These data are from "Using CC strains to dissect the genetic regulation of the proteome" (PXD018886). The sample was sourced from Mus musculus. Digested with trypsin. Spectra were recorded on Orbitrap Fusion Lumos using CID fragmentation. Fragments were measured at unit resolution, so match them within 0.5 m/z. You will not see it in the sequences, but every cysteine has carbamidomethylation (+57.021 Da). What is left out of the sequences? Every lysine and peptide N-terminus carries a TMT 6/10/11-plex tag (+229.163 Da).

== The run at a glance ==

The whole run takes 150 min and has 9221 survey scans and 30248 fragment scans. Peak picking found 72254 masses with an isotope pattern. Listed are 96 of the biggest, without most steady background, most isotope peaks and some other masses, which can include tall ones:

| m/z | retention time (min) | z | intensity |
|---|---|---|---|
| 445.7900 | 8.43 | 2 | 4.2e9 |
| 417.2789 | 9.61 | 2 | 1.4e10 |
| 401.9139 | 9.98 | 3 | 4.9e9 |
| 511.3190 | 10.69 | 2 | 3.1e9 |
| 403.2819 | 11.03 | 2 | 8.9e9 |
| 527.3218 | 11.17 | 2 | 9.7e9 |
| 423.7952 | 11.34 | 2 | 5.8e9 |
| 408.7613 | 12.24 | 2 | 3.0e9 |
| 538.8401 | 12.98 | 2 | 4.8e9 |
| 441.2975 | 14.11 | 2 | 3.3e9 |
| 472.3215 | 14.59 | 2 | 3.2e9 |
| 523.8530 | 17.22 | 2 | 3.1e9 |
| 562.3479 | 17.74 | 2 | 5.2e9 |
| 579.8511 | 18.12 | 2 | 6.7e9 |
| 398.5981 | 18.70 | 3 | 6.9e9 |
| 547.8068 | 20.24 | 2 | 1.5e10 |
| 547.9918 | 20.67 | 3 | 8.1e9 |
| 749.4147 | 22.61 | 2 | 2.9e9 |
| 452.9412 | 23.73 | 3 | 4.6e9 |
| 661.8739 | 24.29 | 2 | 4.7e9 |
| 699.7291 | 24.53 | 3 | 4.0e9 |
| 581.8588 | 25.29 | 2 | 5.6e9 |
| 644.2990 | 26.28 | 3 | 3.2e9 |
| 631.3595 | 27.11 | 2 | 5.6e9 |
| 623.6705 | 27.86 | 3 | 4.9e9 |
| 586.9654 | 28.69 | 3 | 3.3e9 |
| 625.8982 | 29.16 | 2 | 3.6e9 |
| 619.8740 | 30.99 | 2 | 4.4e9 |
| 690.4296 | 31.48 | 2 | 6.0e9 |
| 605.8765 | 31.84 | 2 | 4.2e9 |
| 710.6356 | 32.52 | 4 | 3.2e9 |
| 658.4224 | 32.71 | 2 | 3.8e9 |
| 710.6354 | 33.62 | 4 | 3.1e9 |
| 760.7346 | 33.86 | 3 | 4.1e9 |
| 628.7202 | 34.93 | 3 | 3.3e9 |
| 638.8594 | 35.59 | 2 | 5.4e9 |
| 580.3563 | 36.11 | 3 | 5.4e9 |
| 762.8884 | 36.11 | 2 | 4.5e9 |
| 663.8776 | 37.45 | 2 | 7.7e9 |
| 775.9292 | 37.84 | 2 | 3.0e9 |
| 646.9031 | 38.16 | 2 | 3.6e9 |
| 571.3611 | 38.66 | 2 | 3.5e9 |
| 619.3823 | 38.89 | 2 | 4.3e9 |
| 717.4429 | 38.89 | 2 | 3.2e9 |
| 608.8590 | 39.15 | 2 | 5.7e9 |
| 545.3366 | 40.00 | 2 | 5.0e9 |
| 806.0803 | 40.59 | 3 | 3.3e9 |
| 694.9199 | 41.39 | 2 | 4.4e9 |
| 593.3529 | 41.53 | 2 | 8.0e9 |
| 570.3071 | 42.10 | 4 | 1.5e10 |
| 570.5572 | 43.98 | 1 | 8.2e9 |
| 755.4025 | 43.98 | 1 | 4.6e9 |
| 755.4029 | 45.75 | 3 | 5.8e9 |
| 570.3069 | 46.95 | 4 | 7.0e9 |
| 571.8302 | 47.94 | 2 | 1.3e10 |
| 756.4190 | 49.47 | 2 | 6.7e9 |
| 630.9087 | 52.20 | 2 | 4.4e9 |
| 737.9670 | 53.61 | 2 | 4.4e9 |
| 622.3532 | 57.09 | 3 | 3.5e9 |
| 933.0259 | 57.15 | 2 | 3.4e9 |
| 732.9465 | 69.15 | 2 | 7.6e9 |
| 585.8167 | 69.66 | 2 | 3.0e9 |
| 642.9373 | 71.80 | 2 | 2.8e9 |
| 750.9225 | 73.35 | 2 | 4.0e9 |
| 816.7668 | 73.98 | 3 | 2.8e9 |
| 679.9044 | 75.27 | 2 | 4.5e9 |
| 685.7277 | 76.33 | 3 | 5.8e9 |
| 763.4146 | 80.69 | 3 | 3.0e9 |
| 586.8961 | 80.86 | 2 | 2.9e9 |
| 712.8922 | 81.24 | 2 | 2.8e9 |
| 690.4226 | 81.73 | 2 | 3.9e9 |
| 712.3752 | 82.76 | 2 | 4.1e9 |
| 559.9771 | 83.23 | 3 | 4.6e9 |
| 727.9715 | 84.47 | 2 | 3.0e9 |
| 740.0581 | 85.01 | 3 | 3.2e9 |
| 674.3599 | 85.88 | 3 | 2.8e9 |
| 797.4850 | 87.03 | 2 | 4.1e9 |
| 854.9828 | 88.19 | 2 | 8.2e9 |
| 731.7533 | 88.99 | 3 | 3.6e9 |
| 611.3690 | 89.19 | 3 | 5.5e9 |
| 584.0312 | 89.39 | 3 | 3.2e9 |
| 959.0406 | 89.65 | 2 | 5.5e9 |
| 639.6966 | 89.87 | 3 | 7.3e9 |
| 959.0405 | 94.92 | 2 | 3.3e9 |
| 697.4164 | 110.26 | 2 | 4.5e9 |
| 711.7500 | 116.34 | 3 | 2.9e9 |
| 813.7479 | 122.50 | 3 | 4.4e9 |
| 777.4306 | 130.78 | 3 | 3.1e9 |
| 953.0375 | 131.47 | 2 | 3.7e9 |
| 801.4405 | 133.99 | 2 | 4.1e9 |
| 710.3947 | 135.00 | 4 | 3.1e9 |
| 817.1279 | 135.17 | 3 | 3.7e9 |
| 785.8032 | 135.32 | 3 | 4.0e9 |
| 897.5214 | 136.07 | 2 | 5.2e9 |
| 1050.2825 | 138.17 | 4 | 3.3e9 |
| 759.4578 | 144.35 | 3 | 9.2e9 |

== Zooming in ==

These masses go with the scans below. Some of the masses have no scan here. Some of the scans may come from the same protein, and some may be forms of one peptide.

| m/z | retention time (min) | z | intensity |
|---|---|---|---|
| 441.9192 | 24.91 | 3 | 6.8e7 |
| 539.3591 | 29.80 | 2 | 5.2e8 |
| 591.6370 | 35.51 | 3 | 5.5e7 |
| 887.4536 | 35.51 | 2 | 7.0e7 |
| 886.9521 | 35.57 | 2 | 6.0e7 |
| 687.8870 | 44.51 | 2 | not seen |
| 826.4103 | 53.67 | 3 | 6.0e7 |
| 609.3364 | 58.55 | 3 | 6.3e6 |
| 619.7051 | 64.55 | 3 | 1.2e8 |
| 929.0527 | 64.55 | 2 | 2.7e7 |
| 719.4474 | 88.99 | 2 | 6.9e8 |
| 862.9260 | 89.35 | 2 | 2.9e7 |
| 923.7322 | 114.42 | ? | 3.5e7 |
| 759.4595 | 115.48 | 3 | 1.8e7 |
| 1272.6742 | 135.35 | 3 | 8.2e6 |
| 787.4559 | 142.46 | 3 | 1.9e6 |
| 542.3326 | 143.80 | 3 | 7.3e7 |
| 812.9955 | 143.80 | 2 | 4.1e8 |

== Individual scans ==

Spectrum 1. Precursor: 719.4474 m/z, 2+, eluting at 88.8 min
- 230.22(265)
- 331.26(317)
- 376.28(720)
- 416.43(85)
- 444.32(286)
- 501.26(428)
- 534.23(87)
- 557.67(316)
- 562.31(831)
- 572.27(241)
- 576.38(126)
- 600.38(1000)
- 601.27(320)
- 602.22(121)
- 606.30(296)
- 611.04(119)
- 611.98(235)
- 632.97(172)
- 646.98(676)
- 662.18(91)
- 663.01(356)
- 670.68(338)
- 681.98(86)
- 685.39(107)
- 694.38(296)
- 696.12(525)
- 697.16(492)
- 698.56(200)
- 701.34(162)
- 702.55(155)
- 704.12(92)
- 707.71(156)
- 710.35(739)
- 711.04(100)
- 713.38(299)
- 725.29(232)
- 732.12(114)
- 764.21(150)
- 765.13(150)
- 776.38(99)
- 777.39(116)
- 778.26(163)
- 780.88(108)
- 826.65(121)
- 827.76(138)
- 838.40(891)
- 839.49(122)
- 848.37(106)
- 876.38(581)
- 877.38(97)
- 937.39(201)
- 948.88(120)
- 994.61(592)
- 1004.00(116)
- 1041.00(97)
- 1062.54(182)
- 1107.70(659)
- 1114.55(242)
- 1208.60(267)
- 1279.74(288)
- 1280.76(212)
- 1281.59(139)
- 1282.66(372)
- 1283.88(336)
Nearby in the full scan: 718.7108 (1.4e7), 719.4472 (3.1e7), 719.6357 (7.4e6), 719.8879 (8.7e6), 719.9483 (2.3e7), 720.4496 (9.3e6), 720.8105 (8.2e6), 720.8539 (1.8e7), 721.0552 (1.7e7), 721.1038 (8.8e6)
Candidates, best first:
1. TLGVLYWK	high, 99%
Marked peaks: 331.26 -> b1+, 376.28 -> y1+, 416.43 -> a2+, 444.32 -> b2+, 501.26 -> b3+, 562.31 -> y2+, 600.38 -> b4+, 601.27 -> b4+ iso1, 710.35 -> p-H2O++, 713.38 -> b5+, 725.29 -> y3+, 838.40 -> y4+, 839.49 -> y4+ iso1, 876.38 -> b6+, 877.38 -> b6+ iso1, 994.61 -> y6+, 1062.54 -> b7+, 1107.70 -> y7+

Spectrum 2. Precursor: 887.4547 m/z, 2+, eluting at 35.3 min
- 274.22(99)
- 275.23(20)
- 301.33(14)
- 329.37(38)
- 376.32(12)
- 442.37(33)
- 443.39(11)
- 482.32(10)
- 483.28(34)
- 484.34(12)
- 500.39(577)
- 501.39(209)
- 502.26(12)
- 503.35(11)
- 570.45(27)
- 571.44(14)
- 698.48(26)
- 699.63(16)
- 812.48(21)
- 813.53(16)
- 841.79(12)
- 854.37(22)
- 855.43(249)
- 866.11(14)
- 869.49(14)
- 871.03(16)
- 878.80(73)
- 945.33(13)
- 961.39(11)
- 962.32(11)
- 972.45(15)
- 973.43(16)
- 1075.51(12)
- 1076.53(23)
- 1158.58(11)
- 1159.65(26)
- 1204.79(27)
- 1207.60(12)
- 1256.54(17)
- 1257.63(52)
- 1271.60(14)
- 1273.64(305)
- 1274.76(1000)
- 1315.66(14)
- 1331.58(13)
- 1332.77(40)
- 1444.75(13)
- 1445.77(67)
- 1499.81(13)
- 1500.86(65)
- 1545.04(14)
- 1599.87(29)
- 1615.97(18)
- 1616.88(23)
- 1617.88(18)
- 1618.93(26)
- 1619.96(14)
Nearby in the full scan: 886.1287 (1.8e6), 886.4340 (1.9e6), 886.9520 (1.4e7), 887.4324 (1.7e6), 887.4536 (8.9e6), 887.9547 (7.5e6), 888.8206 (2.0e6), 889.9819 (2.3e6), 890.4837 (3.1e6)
Candidates, best first:
1. VIQQNCWDPEVR isolated at M+1	medium, 65%
2. VIQQN(deam)CWDPEVR	very low, 25%
3. VIQQ(deam)NCWDPEVR	very low, 5%
Marked peaks (best match): 274.22 -> y2+, 329.37 -> b1+, 442.37 -> b2+, 443.39 -> b2+ iso1, 483.28 -> y4-NH3+, 484.34 -> y4-NH3+ iso1, 500.39 -> y4+, 501.39 -> y4+ iso1, 570.45 -> b3+, 698.48 -> b4+, 699.63 -> b4+ iso1, 812.48 -> b5+, 1273.64 -> b8+

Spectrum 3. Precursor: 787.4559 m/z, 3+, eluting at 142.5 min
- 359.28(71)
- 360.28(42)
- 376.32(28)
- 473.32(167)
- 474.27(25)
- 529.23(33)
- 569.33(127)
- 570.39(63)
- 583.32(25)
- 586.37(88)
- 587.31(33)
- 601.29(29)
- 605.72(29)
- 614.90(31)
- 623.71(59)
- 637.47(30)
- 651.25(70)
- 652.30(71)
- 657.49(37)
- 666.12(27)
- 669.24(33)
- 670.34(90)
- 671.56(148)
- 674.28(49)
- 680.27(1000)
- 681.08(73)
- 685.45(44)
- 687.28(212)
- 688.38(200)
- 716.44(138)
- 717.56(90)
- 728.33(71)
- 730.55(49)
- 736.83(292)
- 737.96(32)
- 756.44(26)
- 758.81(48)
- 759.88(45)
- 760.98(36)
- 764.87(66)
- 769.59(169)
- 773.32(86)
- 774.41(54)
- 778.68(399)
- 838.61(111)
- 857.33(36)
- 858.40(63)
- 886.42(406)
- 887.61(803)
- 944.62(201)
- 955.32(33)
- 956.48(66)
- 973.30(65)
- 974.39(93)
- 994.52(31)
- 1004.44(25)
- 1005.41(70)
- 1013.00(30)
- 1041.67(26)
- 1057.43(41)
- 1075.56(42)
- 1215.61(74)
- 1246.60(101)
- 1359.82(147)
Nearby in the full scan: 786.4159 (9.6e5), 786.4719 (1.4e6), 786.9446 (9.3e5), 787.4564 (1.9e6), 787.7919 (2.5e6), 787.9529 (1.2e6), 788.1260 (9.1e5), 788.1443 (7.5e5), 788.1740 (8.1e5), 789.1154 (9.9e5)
Candidates, best first:
1. RAAQLCGAGMAAVVEKIR isolated at M+1	very low, 25%
2. LTEDPNHRVLLLEAGPK	very low, 5%
3. another sequence or form	medium, 70%
Marked peaks (best match): 687.28 -> y11++, 756.44 -> y4-H2O+, 769.59 -> b5+

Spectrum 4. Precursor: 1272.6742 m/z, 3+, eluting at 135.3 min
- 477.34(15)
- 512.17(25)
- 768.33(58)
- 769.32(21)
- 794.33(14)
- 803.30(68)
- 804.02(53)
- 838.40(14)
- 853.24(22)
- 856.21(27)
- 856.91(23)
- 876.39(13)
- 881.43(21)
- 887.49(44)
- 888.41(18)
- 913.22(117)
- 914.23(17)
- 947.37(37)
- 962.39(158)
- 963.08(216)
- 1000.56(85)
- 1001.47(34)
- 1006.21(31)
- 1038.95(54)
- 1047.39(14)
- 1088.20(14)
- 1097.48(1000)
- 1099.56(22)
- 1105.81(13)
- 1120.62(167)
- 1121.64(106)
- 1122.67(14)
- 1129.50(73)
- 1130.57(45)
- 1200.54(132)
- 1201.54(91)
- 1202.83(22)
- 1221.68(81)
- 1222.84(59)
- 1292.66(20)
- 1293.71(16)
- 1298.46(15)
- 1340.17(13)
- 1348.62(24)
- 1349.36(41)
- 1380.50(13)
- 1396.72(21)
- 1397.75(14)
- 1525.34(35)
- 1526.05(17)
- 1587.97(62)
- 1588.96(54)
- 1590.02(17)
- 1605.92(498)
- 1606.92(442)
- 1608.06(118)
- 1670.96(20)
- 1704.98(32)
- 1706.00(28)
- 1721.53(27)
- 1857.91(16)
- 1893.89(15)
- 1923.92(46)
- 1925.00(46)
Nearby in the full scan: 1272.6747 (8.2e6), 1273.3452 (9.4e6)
Candidates, best first:
1. CGQQLAIEAPVEADLVSTVPESATPAALGYATK	high, 99%
Marked peaks: 768.33 -> y5+, 769.32 -> y5+ iso1, 853.24 -> y15++, 881.43 -> y6+, 887.49 -> b6+, 888.41 -> b6+ iso1, 913.22 -> b15++, 947.37 -> y17++, 962.39 -> b16++, 1000.56 -> b7+, 1001.47 -> b7+ iso1, 1006.21 -> b17++, 1097.48 -> b19-H2O++, 1120.62 -> y9+, 1121.64 -> y9+ iso1, 1129.50 -> b8+, 1130.57 -> b8+ iso1, 1200.54 -> b9+, 1201.54 -> b9+ iso1, 1221.68 -> y10+, 1222.84 -> y10+ iso1, 1348.62 -> b24++, 1396.72 -> b11+, 1397.75 -> b11+ iso1, 1587.97 -> y14-H2O+, 1588.96 -> y14-H2O+ iso1, 1605.92 -> y14+, 1606.92 -> y14+ iso1, 1704.98 -> y15+, 1706.00 -> y15+ iso1, 1923.92 -> b16+, 1925.00 -> b16+ iso1

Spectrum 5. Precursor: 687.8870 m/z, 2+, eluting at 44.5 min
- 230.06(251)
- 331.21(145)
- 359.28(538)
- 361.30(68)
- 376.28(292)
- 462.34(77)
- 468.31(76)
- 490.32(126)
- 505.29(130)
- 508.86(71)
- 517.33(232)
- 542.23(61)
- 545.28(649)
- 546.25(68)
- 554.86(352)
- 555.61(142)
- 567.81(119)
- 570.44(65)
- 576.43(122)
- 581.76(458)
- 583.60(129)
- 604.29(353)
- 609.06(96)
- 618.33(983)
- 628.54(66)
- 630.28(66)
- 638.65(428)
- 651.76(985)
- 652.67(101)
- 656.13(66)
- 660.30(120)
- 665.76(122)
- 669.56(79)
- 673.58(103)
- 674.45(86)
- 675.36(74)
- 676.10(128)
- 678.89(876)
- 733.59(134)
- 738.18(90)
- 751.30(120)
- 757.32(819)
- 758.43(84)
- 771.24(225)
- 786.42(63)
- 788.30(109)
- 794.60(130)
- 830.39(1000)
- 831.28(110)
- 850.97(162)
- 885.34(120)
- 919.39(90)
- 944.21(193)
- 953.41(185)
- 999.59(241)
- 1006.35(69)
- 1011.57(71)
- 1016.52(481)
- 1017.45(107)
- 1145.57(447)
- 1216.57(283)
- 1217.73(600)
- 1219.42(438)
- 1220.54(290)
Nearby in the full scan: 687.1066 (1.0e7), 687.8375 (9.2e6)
Candidates, best first:
1. EWPDLEK	high, 99%
Marked peaks: 331.21 -> a1+, 359.28 -> b1+, 376.28 -> y1+, 505.29 -> y2+, 508.86 -> y6++, 517.33 -> a2+, 545.28 -> b2+, 546.25 -> b2+ iso1, 618.33 -> y3+, 678.89 -> p-H2O++, 757.32 -> b4+, 758.43 -> b4+ iso1, 830.39 -> y5+, 831.28 -> y5+ iso1, 999.59 -> b6+ or y6-NH3+, 1016.52 -> y6+, 1017.45 -> y6+ iso1

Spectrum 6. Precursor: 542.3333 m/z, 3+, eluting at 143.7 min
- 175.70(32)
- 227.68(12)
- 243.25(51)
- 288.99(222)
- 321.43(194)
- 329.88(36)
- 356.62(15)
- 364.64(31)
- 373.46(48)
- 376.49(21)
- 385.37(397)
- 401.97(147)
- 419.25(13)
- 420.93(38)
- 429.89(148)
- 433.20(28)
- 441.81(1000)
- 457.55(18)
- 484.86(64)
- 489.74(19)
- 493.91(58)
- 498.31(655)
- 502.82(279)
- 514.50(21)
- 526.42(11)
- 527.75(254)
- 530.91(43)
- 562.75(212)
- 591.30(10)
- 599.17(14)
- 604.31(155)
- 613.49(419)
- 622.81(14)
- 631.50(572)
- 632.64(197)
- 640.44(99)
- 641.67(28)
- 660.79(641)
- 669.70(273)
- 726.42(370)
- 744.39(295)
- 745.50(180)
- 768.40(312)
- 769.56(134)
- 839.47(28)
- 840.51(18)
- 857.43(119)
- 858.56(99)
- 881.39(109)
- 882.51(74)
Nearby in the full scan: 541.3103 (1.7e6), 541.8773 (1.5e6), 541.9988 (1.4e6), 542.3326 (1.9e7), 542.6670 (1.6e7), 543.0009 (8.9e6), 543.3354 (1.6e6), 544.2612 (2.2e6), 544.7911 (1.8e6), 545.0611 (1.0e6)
Candidates, best first:
1. APELQLLETLLR	high, 99%
Marked peaks: 498.31 -> b7++, 562.75 -> b8++, 631.50 -> y5+, 632.64 -> y5+ iso1, 640.44 -> b4+, 660.79 -> b10-H2O++, 669.70 -> b10++, 726.42 -> b11++, 744.39 -> y6+, 745.50 -> y6+ iso1, 768.40 -> b5+, 769.56 -> b5+ iso1, 839.47 -> y7-H2O+, 840.51 -> y7-H2O+ iso1, 857.43 -> y7+, 881.39 -> b6+, 882.51 -> b6+ iso1

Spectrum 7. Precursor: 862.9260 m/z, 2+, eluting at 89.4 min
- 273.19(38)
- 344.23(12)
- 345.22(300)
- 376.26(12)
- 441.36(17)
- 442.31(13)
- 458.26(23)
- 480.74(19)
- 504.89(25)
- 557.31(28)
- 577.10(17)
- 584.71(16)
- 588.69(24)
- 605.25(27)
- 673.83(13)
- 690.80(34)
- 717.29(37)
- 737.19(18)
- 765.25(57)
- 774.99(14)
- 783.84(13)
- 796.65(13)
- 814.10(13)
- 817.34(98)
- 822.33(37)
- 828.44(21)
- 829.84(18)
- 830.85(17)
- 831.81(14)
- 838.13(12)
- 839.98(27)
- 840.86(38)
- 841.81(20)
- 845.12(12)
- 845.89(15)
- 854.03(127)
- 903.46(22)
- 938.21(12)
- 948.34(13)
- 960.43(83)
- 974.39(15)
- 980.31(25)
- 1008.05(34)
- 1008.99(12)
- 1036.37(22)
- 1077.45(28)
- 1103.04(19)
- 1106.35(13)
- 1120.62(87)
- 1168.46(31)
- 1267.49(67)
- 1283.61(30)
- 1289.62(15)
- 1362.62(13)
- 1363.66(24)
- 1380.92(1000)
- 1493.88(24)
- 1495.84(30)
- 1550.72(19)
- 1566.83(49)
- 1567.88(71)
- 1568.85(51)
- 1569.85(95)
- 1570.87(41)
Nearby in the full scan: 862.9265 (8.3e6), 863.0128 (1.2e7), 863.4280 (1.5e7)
Candidates, best first:
1. DPYCGWCVLLGR	high, 99%
Marked peaks: 345.22 -> y3+ or b1+, 458.26 -> y4+, 557.31 -> y5+, 605.25 -> b3+, 690.80 -> y11++, 717.29 -> y6+, 765.25 -> b4+, 822.33 -> b5+, 854.03 -> p-H2O++, 903.46 -> y7+, 960.43 -> y8+, 1120.62 -> y9+, 1168.46 -> b7+, 1267.49 -> b8+, 1283.61 -> y10+, 1380.92 -> y11+, 1493.88 -> b10+, 1550.72 -> b11+

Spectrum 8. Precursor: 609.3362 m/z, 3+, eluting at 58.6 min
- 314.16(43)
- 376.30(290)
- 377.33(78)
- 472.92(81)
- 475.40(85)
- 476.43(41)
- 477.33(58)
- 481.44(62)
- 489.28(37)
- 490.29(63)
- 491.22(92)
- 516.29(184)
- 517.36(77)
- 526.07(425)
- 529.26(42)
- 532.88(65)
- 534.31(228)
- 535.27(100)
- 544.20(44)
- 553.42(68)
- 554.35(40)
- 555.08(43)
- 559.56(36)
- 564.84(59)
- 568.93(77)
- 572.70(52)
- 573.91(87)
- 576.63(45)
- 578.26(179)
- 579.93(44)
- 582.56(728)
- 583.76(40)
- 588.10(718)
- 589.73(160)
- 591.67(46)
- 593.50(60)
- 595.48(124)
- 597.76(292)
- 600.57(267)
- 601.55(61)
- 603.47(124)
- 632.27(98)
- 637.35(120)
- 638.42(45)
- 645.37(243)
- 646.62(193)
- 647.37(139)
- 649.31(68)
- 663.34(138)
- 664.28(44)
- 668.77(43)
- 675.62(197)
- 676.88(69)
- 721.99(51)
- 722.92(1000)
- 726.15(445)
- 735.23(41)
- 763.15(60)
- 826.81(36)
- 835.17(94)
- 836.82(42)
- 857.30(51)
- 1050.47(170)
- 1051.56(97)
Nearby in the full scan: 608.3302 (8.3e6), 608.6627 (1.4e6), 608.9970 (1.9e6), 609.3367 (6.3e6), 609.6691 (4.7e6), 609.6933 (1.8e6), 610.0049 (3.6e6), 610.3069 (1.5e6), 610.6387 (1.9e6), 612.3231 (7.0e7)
Candidates, best first:
1. LEQYTN(deam)AIEGTK	fairly high, 85%
2. LEQ(deam)YTNAIEGTK	very low, 5%
Marked peaks (best match): 376.30 -> y1+, 377.33 -> y1+ iso1, 472.92 -> y7-H2O++, 477.33 -> y2+, 490.29 -> b6++, 516.29 -> y3-H2O+, 517.36 -> y3-H2O+ iso1, 526.07 -> b7++, 534.31 -> y3+, 535.27 -> y3+ iso1, 582.56 -> b8++, 603.47 -> p-H2O+++, 645.37 -> y4-H2O+, 663.34 -> y4+, 664.28 -> y4+ iso1, 675.62 -> b10++, 726.15 -> b11++, 1050.47 -> b7+, 1051.56 -> b7+ iso1

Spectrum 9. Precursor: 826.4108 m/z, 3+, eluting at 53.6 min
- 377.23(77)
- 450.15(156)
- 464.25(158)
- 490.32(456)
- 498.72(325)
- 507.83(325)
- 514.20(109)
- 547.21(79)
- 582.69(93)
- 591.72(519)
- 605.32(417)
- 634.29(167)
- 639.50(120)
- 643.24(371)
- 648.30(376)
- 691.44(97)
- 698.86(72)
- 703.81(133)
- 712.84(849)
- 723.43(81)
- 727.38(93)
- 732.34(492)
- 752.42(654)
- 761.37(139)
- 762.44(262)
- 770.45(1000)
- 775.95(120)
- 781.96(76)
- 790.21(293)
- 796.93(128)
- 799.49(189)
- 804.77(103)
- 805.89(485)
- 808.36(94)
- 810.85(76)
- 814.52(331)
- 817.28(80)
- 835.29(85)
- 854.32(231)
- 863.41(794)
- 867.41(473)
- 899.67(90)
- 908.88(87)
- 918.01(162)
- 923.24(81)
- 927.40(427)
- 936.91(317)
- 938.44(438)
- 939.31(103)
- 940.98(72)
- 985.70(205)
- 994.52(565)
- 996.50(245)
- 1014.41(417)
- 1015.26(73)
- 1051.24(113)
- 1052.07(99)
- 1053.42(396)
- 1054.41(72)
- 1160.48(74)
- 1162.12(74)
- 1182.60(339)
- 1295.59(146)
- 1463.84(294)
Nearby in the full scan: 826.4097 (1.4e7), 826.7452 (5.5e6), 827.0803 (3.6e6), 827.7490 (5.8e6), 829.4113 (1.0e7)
Candidates, best first: none found

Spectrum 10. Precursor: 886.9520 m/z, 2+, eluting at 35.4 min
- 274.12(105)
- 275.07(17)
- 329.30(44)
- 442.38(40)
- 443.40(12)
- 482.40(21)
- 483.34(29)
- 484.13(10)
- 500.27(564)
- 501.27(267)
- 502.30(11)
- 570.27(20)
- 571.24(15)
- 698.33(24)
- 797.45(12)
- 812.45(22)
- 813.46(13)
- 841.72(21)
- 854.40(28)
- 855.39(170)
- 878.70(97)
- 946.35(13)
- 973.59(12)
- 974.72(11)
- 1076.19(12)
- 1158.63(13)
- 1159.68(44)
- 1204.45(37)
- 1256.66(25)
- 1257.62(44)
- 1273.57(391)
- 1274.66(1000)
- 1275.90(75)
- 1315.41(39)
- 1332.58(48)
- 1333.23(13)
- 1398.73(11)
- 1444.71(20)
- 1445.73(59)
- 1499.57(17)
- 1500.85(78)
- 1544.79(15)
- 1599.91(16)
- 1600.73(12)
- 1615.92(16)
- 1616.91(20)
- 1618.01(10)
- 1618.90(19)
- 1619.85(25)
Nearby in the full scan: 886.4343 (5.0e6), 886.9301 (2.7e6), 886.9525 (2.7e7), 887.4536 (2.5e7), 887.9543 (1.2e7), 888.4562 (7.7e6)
Candidates, best first:
1. VIQQNCWDPEVR	high, 99%
Marked peaks: 274.12 -> y2+, 329.30 -> b1+, 442.38 -> b2+, 443.40 -> b2+ iso1, 483.34 -> y4-NH3+, 500.27 -> y4+, 570.27 -> b3+, 698.33 -> b4+, 812.45 -> b5+, 813.46 -> b5+ iso1, 878.70 -> p-NH3++, 1158.63 -> b7+, 1256.66 -> b8-NH3+, 1273.57 -> b8+

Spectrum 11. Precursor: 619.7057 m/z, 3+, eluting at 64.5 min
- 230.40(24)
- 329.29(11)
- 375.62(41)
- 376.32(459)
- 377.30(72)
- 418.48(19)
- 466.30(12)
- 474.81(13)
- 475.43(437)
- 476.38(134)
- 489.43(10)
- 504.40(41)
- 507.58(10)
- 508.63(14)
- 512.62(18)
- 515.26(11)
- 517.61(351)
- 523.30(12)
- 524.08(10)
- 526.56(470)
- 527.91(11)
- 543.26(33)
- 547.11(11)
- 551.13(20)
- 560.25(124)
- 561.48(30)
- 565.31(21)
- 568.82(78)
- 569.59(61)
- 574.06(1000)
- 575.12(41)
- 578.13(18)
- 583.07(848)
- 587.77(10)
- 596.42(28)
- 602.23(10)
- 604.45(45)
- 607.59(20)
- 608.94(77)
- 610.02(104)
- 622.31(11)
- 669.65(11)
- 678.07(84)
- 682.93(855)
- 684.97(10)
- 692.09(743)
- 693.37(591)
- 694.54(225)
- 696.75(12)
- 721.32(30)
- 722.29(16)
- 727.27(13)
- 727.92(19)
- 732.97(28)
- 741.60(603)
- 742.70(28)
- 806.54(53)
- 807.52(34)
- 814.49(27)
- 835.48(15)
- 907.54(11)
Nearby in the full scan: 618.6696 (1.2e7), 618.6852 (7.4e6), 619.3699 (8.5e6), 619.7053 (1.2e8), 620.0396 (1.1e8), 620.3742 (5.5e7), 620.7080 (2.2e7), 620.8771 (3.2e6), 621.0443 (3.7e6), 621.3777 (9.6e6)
Candidates, best first:
1. VHGVVNDTIAFVK	high, 99%
Marked peaks: 376.32 -> y1+, 377.30 -> y1+ iso1, 475.43 -> y2+, 476.38 -> y2+ iso1, 526.56 -> b8++, 560.25 -> y8-H2O++ or y8-NH3++, 568.82 -> y8++, 574.06 -> b9-H2O++, 583.07 -> b9++, 682.93 -> b11-H2O++, 692.09 -> b11++, 693.37 -> y4+, 694.54 -> y4+ iso1, 721.32 -> b5+, 722.29 -> b5+ iso1, 741.60 -> b12++, 806.54 -> y5+, 807.52 -> y5+ iso1

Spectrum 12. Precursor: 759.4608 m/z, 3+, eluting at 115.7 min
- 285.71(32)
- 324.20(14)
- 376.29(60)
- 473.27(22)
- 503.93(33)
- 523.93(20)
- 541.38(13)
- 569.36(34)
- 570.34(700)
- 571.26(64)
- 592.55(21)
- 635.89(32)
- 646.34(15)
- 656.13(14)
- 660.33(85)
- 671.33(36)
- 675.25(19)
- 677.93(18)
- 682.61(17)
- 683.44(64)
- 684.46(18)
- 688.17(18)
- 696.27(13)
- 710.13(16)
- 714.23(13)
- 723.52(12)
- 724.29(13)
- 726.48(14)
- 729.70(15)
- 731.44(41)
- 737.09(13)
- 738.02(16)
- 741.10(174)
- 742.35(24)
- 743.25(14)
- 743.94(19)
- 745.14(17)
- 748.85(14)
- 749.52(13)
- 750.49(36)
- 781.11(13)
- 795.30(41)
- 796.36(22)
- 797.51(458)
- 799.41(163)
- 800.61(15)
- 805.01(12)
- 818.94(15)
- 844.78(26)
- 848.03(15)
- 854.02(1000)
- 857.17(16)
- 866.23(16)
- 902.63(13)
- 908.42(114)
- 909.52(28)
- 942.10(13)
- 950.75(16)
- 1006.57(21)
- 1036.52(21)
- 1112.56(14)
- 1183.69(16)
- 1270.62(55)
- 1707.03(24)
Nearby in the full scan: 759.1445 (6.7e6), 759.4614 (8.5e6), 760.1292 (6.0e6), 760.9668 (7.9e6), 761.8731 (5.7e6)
Candidates, best first:
1. GSLALQPSEASPLLLPPK	high, 99%
Marked peaks: 285.71 -> y3++, 376.29 -> y1+, 473.27 -> y2+, 503.93 -> y7++, 570.34 -> y3+, 571.26 -> y3+ iso1, 592.55 -> b10++, 635.89 -> b11++, 671.33 -> b5+, 683.44 -> y4+, 684.46 -> y4+ iso1, 741.10 -> b13++, 797.51 -> b14++, 799.41 -> b6+, 854.02 -> b15++, 1006.57 -> y7+, 1112.56 -> b9+, 1270.62 -> b11+, 1707.03 -> b15+

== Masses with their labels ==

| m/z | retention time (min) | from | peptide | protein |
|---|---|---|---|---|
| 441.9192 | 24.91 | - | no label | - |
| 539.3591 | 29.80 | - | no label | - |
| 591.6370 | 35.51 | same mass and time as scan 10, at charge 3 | VIQQNCWDPEVR | Acmsd |
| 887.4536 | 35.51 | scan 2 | VIQQNCWDPEVR isolated at M+1 (uncertain) | Acmsd |
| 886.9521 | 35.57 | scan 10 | VIQQNCWDPEVR | Acmsd |
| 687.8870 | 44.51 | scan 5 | EWPDLEK | Acmsd |
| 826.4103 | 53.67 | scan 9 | no label | - |
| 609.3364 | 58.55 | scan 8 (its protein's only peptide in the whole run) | LEQYTN(deam)AIEGTK (site uncertain) | Cald1 (rests on one peptide) |
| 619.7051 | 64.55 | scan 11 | VHGVVNDTIAFVK | Hal |
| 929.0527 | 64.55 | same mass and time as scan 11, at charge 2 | VHGVVNDTIAFVK | Hal |
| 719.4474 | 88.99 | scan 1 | TLGVLYWK | Adi1 |
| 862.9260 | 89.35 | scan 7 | DPYCGWCVLLGR | Plxnb1 |
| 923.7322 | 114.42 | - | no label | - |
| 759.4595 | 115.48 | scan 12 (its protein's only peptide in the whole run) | GSLALQPSEASPLLLPPK | Nudt13 (rests on one peptide) |
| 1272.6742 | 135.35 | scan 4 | CGQQLAIEAPVEADLVSTVPESATPAALGYATK | Ppat |
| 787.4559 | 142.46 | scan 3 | RAAQLCGAGMAAVVEKIR isolated at M+1 (only a guess) | Hk1, if the peptide is right |
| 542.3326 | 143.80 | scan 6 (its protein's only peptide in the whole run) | APELQLLETLLR | Uncharacterized protein C2orf72 homolog (Q9CYS6) (rests on one peptide) |
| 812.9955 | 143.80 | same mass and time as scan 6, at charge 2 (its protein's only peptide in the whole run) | APELQLLETLLR | Uncharacterized protein C2orf72 homolog (Q9CYS6) (rests on one peptide) |

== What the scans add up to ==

- Scans 2, 5 and 10: 2 peptides of 2-amino-3-carboxymuconate-6-semialdehyde decarboxylase (Acmsd, Q8R519). These scans cover residues 13-19 and 48-59 of its 336 residues.